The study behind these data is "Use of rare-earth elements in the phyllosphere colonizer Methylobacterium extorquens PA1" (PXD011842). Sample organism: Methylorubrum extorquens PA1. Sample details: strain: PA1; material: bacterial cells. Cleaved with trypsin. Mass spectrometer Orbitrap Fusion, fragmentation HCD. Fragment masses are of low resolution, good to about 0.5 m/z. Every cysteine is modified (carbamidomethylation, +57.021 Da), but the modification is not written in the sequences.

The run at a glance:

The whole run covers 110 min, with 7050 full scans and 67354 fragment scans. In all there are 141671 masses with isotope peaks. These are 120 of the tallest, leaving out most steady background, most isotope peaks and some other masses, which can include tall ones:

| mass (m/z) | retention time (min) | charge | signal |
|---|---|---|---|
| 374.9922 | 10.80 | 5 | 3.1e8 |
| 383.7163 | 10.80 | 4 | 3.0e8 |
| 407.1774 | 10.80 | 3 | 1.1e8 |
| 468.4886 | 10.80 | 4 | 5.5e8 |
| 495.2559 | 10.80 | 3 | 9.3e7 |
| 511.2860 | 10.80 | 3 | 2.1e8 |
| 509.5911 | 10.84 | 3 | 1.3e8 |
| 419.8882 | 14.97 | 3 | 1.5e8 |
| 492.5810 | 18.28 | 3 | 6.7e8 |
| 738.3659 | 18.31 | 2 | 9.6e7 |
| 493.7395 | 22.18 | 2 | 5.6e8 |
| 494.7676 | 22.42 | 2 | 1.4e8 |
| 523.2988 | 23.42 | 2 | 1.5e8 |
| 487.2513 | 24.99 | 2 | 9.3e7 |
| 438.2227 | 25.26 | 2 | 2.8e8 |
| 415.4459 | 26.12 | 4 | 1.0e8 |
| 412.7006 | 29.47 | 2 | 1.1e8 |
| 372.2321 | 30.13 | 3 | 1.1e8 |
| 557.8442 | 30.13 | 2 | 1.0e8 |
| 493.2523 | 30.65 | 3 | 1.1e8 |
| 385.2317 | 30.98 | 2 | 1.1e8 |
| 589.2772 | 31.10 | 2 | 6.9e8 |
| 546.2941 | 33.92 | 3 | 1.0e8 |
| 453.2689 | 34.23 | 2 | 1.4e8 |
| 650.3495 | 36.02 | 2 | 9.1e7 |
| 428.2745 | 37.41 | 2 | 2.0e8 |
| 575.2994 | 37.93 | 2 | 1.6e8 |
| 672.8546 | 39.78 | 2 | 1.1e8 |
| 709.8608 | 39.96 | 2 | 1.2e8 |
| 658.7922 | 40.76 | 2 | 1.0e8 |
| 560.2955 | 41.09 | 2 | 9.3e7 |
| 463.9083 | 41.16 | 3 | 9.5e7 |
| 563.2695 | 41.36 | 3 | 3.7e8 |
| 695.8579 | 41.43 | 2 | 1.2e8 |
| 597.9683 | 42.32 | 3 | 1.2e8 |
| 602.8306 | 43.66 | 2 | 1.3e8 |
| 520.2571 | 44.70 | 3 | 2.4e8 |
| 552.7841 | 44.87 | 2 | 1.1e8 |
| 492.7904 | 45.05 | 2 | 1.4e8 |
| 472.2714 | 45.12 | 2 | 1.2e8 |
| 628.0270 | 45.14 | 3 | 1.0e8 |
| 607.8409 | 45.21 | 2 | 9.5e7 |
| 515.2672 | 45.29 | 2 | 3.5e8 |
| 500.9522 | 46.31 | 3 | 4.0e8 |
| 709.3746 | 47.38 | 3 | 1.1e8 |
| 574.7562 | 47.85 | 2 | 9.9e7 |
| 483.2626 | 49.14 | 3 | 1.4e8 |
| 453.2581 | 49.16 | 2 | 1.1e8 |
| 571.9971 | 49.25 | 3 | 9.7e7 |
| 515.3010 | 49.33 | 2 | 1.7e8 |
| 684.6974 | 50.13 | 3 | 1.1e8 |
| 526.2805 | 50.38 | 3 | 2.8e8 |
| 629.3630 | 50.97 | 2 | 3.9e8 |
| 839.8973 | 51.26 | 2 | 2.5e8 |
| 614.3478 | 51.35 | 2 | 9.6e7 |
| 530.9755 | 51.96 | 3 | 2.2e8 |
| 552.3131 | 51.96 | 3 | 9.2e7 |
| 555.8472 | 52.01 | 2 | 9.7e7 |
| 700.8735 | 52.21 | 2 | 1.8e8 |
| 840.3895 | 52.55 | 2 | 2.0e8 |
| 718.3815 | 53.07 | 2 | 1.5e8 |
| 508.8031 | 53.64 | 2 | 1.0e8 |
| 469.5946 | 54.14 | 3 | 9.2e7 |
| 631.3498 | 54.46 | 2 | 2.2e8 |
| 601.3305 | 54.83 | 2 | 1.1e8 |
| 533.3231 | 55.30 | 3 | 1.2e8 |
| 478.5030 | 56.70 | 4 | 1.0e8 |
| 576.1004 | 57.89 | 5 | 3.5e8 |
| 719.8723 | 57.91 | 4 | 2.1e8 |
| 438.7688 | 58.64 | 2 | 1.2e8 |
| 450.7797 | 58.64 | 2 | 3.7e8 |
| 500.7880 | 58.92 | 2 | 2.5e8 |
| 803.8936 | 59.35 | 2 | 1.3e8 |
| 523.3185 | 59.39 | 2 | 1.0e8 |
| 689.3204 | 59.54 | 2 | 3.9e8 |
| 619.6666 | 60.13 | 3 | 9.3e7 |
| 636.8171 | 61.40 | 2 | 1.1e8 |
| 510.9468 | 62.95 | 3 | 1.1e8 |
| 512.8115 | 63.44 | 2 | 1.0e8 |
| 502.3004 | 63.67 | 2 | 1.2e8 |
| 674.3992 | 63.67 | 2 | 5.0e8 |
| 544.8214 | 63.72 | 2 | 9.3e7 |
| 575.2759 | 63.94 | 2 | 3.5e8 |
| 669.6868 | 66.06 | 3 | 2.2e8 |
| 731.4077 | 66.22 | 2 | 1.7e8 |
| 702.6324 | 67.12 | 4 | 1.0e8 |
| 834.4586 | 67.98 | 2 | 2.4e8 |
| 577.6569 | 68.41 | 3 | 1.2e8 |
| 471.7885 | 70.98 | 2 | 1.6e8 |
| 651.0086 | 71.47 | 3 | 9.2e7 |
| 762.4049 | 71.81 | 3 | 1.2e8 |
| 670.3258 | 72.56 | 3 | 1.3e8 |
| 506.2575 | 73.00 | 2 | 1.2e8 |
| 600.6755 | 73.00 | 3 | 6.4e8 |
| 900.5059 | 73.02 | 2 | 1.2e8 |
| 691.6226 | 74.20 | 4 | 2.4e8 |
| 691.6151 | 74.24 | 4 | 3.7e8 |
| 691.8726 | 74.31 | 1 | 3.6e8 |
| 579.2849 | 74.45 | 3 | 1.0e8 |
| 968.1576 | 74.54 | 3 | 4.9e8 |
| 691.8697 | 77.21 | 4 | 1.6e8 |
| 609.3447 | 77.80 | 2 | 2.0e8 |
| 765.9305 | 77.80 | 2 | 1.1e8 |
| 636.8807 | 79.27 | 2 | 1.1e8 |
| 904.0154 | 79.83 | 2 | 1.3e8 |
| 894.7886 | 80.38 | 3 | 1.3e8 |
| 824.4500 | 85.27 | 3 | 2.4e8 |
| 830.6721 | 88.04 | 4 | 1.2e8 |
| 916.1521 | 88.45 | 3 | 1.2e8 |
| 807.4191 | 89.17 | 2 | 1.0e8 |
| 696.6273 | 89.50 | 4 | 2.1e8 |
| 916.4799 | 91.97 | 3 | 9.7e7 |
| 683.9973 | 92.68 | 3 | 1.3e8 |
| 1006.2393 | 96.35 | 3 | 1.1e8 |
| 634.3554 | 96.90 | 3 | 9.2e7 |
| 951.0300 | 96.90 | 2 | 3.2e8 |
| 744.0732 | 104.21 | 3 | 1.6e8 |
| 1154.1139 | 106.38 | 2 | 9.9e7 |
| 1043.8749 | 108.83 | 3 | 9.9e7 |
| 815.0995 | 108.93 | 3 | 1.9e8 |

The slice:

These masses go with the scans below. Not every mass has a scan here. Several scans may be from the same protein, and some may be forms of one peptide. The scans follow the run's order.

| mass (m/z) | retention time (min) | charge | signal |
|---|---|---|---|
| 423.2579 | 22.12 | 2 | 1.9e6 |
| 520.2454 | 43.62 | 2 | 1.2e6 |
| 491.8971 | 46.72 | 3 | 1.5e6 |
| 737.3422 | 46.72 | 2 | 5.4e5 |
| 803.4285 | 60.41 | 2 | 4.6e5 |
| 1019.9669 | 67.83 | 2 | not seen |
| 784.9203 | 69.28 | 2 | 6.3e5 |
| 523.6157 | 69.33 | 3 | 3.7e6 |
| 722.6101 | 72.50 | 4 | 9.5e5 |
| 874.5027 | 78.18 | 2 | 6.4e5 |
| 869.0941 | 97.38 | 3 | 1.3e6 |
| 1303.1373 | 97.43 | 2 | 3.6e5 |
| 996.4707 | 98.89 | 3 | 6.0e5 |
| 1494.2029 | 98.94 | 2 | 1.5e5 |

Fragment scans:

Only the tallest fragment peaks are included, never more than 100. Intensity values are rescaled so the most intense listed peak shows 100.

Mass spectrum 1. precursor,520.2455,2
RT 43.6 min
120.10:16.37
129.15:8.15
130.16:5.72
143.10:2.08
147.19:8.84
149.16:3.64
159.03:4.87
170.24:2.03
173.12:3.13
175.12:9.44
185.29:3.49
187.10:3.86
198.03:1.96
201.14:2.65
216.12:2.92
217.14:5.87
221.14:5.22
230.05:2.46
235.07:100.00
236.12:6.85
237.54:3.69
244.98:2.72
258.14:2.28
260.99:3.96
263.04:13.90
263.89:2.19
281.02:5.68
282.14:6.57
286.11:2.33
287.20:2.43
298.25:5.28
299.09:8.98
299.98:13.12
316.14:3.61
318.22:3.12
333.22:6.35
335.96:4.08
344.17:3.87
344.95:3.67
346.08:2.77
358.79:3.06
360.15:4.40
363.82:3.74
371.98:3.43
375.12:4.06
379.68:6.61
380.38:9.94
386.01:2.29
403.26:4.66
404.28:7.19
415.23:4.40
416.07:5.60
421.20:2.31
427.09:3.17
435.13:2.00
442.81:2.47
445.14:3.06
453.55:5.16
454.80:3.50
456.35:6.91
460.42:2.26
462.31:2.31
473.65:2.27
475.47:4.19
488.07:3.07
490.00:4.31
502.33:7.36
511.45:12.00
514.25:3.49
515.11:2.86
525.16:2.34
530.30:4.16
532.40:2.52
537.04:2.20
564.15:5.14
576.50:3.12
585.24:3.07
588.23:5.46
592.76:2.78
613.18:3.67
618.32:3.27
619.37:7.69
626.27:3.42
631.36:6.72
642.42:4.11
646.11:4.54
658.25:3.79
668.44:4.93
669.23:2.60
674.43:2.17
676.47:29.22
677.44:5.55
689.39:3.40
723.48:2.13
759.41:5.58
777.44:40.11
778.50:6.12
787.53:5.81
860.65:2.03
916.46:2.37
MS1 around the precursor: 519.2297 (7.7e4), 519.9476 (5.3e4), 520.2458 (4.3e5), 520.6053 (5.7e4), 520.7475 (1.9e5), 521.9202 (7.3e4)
Proposed sequence: DFTGSQAWK
Match probability: 99%
Alternatives: none
From: Antibiotic biosynthesis monooxygenase (TK0001_3169, A0A2N9AQY4, Methylorubrum extorquens)
Interpreted peaks: y1 at 147.19 | y2 at 333.22 | y3 at 404.28 | y4 at 532.40 | y6 at 676.47 | y7 at 777.44 | b2 at 263.04 | b4 at 421.20 | y1-H2O at 129.15 | y7-H2O at 759.41 | y7-H2O++ at 380.38 | b4-H2O at 403.26 | b6-H2O at 618.32 | b7-H2O at 689.39 | a2 at 235.07 | parent-H2O++ at 511.45 | Imm-F at 120.10 | y6 iso1 at 677.44 | y7 iso1 at 778.50

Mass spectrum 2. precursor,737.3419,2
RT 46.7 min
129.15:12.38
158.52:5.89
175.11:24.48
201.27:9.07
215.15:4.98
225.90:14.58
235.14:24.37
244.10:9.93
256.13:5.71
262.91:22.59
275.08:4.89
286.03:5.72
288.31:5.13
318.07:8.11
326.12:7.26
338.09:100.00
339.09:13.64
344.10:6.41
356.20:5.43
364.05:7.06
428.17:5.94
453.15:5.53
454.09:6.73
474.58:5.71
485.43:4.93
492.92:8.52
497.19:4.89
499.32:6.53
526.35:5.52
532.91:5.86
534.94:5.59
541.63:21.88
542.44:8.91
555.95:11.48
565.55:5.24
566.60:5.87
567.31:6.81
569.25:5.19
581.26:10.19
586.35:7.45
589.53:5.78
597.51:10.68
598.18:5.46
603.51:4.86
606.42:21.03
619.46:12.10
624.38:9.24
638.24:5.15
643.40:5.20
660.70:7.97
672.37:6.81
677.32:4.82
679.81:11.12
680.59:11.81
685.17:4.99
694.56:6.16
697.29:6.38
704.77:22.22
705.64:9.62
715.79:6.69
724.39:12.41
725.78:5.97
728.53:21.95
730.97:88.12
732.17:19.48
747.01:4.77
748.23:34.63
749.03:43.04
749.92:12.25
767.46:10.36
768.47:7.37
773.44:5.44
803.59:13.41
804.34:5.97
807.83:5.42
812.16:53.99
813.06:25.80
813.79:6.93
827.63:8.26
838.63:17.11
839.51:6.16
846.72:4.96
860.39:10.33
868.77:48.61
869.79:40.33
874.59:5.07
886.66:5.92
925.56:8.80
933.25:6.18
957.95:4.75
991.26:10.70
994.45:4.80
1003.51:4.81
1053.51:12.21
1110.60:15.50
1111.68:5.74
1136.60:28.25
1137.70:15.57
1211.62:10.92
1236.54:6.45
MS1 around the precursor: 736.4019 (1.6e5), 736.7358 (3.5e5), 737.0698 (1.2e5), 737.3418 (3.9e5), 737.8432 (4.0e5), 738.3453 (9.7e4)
Compared with scan 1, the neutral mass is about 434.19 Da heavier. Shared peaks include that scan's b2. Shifted by that mass: that scan's y1 to 581.26 (y4 here), y2 to 767.46 (y5 here), y3 to 838.63 (y6 here), y6 to 1110.60 (y9 here), y7 to 1211.62 (y10 here).
Proposed sequence: DFTGSQAWKDYR
Match probability: 99%
Alternatives: none
From: Antibiotic biosynthesis monooxygenase (TK0001_3169, A0A2N9AQY4, Methylorubrum extorquens)
Interpreted peaks: y1 at 175.11 | y2 at 338.09 | y3 at 453.15 | y4 at 581.26 | y5 at 767.46 | y6 at 838.63 | y8 at 1053.51 | y9 at 1110.60 | y9++ at 555.95 | y10 at 1211.62 | y10++ at 606.42 | y11++ at 679.81 | b2 at 262.91 | b3 at 364.05 | b10 at 1136.60 | b9-H2O at 1003.51 | a2 at 235.14 | parent-H2O++ at 728.53 | y6 iso1 at 839.51 | y9 iso1 at 1111.68 | b10 iso1 at 1137.70

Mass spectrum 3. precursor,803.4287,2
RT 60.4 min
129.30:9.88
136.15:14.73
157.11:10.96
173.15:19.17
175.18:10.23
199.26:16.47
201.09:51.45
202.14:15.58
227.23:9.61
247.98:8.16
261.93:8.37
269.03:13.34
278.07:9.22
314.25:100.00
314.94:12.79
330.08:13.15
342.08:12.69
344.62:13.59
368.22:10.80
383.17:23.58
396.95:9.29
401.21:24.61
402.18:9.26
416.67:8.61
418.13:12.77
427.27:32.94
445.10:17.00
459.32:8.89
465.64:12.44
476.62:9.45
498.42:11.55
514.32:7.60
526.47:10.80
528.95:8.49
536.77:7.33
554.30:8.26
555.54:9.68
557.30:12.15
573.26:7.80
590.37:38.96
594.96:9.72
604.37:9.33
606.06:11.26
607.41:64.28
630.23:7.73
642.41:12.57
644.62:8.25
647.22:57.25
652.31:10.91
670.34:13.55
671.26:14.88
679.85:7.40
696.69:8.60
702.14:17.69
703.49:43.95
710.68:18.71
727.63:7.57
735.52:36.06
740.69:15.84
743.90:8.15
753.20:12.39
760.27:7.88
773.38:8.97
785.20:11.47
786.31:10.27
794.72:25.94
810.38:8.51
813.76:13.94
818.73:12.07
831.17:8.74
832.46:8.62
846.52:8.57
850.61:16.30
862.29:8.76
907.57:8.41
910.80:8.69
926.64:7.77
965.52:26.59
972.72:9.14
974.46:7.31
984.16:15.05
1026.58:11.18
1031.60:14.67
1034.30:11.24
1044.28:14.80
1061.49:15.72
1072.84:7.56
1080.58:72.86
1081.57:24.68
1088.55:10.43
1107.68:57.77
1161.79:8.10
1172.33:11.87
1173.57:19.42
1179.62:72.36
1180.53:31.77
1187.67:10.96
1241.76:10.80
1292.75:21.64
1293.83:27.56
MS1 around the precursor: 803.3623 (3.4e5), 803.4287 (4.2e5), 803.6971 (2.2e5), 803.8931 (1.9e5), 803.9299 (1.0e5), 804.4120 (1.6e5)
Proposed sequence: SLLIVDDDKPFSTR
Match probability: 99%
Alternatives: none
From: Two-component system response regulator (regR, A0A1S1NXV5, Methylorubrum extorquens)
Interpreted peaks: y1 at 175.18 | y5 at 607.41 | y6 at 735.52 | y7 at 850.61 | y8 at 965.52 | y9 at 1080.58 | y10 at 1179.62 | y11 at 1292.75 | y11++ at 647.22 | y12++ at 703.49 | y13++ at 760.27 | b2 at 201.09 | b3 at 314.25 | b4 at 427.27 | b5 at 526.47 | y1-H2O at 157.11 | y7-H2O at 832.46 | a2 at 173.15 | a5 at 498.42 | y10++ or y5-NH3 at 590.37 | parent-H2O++ at 794.72 | y9 iso1 at 1081.57 | y10 iso1 at 1180.53

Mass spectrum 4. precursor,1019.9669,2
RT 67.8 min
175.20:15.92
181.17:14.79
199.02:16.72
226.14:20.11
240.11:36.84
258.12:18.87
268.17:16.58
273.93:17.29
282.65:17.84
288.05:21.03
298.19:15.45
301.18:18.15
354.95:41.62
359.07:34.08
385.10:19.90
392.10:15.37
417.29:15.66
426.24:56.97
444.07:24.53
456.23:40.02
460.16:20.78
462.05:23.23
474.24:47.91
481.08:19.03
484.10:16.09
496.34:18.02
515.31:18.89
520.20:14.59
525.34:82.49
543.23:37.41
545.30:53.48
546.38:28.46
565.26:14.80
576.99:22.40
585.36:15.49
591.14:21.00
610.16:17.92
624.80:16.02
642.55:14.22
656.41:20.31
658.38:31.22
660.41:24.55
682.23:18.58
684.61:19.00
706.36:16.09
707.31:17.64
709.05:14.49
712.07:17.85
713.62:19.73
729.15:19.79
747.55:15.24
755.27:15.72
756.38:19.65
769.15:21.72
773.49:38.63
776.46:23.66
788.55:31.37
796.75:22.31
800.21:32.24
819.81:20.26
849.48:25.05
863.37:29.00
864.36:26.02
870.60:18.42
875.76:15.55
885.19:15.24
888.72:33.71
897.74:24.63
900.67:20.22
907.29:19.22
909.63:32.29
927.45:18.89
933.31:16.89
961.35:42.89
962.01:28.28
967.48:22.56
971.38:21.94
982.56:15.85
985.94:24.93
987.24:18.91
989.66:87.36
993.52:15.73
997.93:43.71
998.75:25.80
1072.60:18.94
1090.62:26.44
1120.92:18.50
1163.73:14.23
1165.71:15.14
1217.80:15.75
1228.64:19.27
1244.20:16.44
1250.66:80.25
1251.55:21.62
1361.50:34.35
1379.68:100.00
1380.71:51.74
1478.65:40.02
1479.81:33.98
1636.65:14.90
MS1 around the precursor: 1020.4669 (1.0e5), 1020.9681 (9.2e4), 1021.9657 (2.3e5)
Proposed sequence: VSTDGTVECTTDDIADAIR
Match probability: 99%
Alternatives: none
From: DUF4194 domain-containing protein (KEC54_12225, A0AAX3WKV9, Methylorubrum extorquens)
Interpreted peaks: y1 at 175.20 | y3 at 359.07 | y4 at 474.24 | y5 at 545.30 | y6 at 658.38 | y7 at 773.49 | y8 at 888.72 | y9 at 989.66 | y10 at 1090.62 | y11 at 1250.66 | y12 at 1379.68 | y13 at 1478.65 | y15 at 1636.65 | b5 at 460.16 | b7 at 660.41 | y7-NH3 at 756.38 | y10-H2O at 1072.60 | b4-H2O at 385.10 | b6-H2O at 543.23 | b3 or y2 at 288.05 | y11 iso1 at 1251.55 | y12 iso1 at 1380.71 | y13 iso1 at 1479.81

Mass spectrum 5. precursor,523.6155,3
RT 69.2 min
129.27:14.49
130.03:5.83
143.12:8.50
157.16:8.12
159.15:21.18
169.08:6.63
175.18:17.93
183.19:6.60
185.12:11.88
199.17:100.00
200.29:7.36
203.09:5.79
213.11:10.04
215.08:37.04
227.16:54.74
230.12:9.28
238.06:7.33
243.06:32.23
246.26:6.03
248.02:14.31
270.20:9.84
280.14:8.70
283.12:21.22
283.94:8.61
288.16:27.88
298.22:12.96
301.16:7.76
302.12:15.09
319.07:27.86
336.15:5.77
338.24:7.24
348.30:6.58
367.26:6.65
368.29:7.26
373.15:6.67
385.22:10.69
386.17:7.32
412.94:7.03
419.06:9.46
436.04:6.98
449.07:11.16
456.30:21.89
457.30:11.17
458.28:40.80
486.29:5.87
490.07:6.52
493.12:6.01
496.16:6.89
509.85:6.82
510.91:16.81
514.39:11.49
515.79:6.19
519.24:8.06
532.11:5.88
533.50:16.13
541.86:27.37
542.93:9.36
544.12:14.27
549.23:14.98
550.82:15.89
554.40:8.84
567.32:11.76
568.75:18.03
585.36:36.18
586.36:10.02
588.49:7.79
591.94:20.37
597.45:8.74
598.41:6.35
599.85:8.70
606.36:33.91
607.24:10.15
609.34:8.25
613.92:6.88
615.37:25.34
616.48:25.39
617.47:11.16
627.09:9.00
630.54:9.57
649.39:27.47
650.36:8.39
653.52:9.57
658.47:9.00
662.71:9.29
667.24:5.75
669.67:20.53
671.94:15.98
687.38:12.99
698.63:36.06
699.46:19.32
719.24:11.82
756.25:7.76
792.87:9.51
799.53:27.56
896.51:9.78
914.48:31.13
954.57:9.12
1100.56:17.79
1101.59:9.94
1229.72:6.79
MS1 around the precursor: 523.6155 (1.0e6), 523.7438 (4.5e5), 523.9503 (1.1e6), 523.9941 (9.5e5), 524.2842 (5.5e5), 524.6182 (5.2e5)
Proposed sequence: LLIEWDTLEAHTK
Match probability: 99%
Alternatives: none
From: Antibiotic biosynthesis monooxygenase (TK0001_3169, A0A2N9AQY4, Methylorubrum extorquens)
Interpreted peaks: y3 at 385.22 | y4 at 456.30 | y5 at 585.36 | y7 at 799.53 | y8 at 914.48 | y9 at 1100.56 | y9++ at 550.82 | y10 at 1229.72 | y10++ at 615.37 | y11++ at 671.94 | b2 at 227.16 | y3-H2O at 367.26 | y3-NH3 at 368.29 | y5-H2O at 567.32 | y8-H2O at 896.51 | y10-H2O++ at 606.36 | a2 at 199.17 | Imm-W at 159.15 | y5 iso1 at 586.36 | y9 iso1 at 1101.59

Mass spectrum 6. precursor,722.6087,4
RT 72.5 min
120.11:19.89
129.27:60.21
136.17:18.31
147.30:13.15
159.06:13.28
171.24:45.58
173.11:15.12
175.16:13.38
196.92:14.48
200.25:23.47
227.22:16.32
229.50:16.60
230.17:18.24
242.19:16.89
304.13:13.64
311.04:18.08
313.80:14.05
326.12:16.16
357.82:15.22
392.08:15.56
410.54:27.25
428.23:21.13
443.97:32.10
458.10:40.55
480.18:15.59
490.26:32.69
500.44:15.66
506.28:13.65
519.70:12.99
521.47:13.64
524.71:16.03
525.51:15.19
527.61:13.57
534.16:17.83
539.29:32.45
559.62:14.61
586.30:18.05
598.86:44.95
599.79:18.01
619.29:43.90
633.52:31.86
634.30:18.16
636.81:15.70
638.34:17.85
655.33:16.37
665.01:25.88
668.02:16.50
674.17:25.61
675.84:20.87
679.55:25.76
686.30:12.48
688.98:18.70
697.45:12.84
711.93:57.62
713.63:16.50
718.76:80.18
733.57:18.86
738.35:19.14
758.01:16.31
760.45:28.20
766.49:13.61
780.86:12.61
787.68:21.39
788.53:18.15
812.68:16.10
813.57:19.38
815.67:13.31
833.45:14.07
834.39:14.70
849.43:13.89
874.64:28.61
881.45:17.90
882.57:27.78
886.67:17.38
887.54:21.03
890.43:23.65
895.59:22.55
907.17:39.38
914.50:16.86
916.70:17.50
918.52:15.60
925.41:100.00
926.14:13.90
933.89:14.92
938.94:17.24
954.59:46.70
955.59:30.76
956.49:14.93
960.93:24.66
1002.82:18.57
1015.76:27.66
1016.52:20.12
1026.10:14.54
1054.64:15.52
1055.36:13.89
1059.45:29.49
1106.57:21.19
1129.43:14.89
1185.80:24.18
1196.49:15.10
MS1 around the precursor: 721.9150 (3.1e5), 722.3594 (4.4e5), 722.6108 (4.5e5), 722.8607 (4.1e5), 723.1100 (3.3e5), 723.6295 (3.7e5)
Proposed sequence: LGAFDYLAKPADADEIHGTLMAQPGER selected as M+1
Match probability: 99%
Alternatives: none
From: Two-component system response regulator (regR, A0A1S1NXV5, Methylorubrum extorquens)
Interpreted peaks: y1 at 175.16 | y2 at 304.13 | y4 at 458.10 | y5 at 586.30 | y10 at 1059.45 | y11 at 1196.49 | y11++ at 598.86 | y18++ at 954.59 | y26+++ at 925.41 | b2 at 171.24 | b3 at 242.19 | b9++ at 490.26 | b10++ at 539.29 | b17++ at 914.50 | b8-H2O or y23+++ at 833.45 | Imm-F at 120.11 | Imm-Y at 136.17

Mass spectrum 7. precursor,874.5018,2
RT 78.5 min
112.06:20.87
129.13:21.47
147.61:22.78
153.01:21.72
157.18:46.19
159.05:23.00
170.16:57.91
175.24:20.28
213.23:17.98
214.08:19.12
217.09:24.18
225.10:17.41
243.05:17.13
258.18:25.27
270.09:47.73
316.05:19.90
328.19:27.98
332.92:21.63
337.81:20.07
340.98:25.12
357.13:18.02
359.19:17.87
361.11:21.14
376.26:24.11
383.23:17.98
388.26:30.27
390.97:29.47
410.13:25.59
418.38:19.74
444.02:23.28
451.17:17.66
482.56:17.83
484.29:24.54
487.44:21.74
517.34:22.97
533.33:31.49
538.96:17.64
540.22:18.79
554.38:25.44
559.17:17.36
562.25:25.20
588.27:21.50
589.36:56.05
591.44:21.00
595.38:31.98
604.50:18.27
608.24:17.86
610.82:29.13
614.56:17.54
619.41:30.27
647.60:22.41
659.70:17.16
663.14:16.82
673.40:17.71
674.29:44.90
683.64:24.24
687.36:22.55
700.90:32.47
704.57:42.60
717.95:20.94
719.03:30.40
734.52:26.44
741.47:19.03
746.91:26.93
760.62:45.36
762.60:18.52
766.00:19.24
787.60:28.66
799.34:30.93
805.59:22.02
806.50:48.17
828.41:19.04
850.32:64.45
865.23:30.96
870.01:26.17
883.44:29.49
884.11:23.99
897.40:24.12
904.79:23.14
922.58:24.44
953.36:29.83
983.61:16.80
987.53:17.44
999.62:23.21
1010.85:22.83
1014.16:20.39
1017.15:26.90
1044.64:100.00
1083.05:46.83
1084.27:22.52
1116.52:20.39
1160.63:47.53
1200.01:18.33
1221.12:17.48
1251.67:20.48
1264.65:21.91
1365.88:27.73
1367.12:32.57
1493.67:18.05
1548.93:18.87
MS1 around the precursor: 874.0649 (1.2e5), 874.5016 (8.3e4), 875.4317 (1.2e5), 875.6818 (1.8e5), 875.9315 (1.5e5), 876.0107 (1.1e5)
Proposed sequence: GVILTGYGNIATAVTAVK
Match probability: 99%
Alternatives: none
From: Two-component system response regulator (regR, A0A1S1NXV5, Methylorubrum extorquens)
Interpreted peaks: y4 at 418.38 | y5 at 517.34 | y6 at 588.27 | y8 at 760.62 | y10 at 987.53 | y11 at 1044.64 | y12++ at 604.50 | y13 at 1264.65 | y14 at 1365.88 | y14++ at 683.64 | b2 at 157.18 | b3 at 270.09 | b4 at 383.23 | b5 at 484.29 | b7 at 704.57 | b12 at 1160.63 | a2 or y1-H2O at 129.13 | parent-H2O++ at 865.23

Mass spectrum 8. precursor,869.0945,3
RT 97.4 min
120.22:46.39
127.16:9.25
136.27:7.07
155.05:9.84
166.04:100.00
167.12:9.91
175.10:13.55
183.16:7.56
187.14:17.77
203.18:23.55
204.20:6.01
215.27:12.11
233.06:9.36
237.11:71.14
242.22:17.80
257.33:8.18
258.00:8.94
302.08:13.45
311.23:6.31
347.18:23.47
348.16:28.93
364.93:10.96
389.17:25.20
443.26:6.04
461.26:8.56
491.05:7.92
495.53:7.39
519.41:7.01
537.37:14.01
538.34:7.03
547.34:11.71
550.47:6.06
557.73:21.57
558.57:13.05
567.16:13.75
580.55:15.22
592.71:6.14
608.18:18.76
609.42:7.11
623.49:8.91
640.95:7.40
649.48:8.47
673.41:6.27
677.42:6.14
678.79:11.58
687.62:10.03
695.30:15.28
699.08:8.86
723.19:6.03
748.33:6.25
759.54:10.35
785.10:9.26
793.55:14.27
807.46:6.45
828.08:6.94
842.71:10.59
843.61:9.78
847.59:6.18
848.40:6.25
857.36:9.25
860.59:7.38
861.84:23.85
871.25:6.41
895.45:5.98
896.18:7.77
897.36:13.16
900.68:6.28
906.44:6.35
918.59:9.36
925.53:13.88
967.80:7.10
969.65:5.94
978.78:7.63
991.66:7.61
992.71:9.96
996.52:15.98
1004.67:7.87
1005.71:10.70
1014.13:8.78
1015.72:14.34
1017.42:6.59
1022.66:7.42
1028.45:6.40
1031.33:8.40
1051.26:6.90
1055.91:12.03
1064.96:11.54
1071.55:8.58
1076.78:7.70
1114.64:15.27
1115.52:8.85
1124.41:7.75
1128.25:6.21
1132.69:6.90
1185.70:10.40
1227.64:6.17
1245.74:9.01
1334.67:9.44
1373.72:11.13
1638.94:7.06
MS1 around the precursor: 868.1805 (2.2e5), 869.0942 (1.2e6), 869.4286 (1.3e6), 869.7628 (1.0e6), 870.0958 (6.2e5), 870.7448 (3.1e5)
Proposed sequence: AMVSPYFEAPPQVEHTELTLQAF
Match probability: 99%
Alternatives: none
From: Antibiotic biosynthesis monooxygenase (TK0001_3169, A0A2N9AQY4, Methylorubrum extorquens)
Interpreted peaks: y1 at 166.04 | y2 at 237.11 | y3 at 364.93 | b2 at 203.18 | b3 at 302.08 | b4 at 389.17 | b6 at 649.48 | b8 at 925.53 | b9 at 996.52 | b15++ at 842.71 | b18++ at 1014.13 | b19++ at 1064.96 | y3-H2O at 347.18 | y3-NH3 at 348.16 | y4-NH3 at 461.26 | a2 at 175.10 | Imm-F at 120.22

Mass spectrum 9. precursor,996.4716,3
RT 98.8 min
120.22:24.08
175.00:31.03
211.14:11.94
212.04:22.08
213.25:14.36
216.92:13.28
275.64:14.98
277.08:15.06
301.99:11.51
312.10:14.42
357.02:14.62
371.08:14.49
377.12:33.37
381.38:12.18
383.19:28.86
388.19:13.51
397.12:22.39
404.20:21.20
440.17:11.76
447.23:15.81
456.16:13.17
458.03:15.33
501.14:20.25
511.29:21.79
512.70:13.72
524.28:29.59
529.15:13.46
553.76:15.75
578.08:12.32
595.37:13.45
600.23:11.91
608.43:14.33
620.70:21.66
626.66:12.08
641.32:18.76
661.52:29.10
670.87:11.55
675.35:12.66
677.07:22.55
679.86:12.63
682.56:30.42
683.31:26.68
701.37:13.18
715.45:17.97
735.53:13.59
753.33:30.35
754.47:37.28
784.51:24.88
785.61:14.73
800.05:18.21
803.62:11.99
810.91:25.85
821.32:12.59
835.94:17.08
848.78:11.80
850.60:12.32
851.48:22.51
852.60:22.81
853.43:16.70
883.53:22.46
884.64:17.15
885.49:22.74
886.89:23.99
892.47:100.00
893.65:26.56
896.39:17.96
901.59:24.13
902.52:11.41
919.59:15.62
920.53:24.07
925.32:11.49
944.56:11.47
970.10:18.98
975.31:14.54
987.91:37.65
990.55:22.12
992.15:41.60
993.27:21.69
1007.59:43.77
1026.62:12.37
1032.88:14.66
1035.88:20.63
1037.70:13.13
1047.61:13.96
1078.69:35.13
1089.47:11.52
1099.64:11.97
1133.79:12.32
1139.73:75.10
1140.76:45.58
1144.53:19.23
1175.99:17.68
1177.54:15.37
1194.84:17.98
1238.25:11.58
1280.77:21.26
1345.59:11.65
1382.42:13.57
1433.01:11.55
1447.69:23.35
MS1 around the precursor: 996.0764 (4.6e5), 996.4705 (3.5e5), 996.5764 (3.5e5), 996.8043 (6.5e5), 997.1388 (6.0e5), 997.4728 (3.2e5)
Proposed sequence: MLTQSGTTVPGSDTAFLSDADPLSAFSDR
Match probability: 90%
Alternatives: none
From: Two-component system response regulator (regR, A0A1S1NXV5, Methylorubrum extorquens)
Interpreted peaks: y1 at 175.00 | y3 at 377.12 | y4 at 524.28 | y5 at 595.37 | y6 at 682.56 | y8 at 892.47 | y9 at 1007.59 | y10 at 1078.69 | y12 at 1280.77 | b9 at 919.59 | b15 at 1447.69 | b4-H2O at 456.16 | b6-H2O at 600.23 | b7-H2O at 701.37 | Imm-F at 120.22 | y8 iso1 at 893.65

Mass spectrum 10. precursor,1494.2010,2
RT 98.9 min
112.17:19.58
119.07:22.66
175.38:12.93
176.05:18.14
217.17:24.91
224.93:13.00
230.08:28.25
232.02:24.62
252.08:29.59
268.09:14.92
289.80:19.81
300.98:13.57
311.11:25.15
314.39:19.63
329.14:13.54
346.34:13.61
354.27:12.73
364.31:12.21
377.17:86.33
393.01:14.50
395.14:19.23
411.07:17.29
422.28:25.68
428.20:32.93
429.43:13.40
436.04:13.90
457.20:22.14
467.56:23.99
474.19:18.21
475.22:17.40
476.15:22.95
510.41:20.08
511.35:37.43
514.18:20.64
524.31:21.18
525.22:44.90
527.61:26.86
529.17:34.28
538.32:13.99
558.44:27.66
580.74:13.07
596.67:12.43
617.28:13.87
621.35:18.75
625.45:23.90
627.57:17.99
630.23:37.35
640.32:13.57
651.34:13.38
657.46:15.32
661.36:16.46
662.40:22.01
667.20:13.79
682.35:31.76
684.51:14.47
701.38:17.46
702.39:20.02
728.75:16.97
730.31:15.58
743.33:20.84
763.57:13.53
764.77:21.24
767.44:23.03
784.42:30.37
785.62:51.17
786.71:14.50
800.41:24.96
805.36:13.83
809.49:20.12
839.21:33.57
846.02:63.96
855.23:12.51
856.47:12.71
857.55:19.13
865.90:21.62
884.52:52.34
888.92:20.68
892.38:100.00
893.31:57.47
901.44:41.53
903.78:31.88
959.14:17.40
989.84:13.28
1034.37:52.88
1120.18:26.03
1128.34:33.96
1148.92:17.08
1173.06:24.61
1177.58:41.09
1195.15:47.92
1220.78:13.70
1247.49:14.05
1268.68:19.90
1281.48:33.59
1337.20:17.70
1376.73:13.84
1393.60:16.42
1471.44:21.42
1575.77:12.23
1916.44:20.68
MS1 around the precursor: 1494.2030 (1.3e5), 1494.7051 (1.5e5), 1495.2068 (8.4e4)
Same neutral mass as scan 9, at another charge and at about the same time. The peaks in common include that scan's y3, y4, y6 and y8.
Proposed sequence: MLTQSGTTVPGSDTAFLSDADPLSAFSDR
Match probability: 90%
Alternatives: none
From: Two-component system response regulator (regR, A0A1S1NXV5, Methylorubrum extorquens)
Interpreted peaks: y3 at 377.17 | y4 at 524.31 | y6 at 682.35 | y8 at 892.38 | y13 at 1393.60 | b3 at 346.34 | b4 at 474.19 | b14 at 1376.73 | b4-NH3 at 457.20 | b7-H2O at 701.38 | b7-NH3 at 702.39 | b9-H2O at 901.44 | a2 at 217.17 | a13 at 1247.49 | y8 iso1 at 893.31

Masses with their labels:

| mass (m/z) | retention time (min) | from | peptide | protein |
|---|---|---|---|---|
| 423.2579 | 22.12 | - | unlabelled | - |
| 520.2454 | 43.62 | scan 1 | DFTGSQAWK | Antibiotic biosynthesis monooxygenase (A0A2N9AQY4) |
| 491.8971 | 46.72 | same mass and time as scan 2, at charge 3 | DFTGSQAWKDYR | Antibiotic biosynthesis monooxygenase (A0A2N9AQY4) |
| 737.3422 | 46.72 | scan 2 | DFTGSQAWKDYR | Antibiotic biosynthesis monooxygenase (A0A2N9AQY4) |
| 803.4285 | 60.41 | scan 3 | SLLIVDDDKPFSTR | regR |
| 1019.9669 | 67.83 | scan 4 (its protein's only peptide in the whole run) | VSTDGTVECTTDDIADAIR | DUF4194 domain-containing protein (A0AAX3WKV9) (rests on one peptide) |
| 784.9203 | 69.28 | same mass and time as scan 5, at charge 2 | LLIEWDTLEAHTK | Antibiotic biosynthesis monooxygenase (A0A2N9AQY4) |
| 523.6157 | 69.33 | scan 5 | LLIEWDTLEAHTK | Antibiotic biosynthesis monooxygenase (A0A2N9AQY4) |
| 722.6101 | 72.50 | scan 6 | LGAFDYLAKPADADEIHGTLMAQPGER selected as M+1 | regR |
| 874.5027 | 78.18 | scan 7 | GVILTGYGNIATAVTAVK | regR |
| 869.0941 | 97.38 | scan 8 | AMVSPYFEAPPQVEHTELTLQAF | Antibiotic biosynthesis monooxygenase (A0A2N9AQY4) |
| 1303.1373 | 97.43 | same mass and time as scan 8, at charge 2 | AMVSPYFEAPPQVEHTELTLQAF | Antibiotic biosynthesis monooxygenase (A0A2N9AQY4) |
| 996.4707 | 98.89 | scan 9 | MLTQSGTTVPGSDTAFLSDADPLSAFSDR | regR |
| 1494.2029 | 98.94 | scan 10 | MLTQSGTTVPGSDTAFLSDADPLSAFSDR | regR |

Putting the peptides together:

- Scans 1, 2, 5 and 8: 4 peptides of Antibiotic biosynthesis monooxygenase (TK0001_3169, A0A2N9AQY4, Methylorubrum extorquens). These scans cover residues 52-99 of its 99 residues.
- Scans 3, 6, 7, 9 and 10: 4 peptides of Two-component system response regulator (regR, A0A1S1NXV5, Methylorubrum extorquens). These scans cover residues 1-43 and 103-147 of its 200 residues.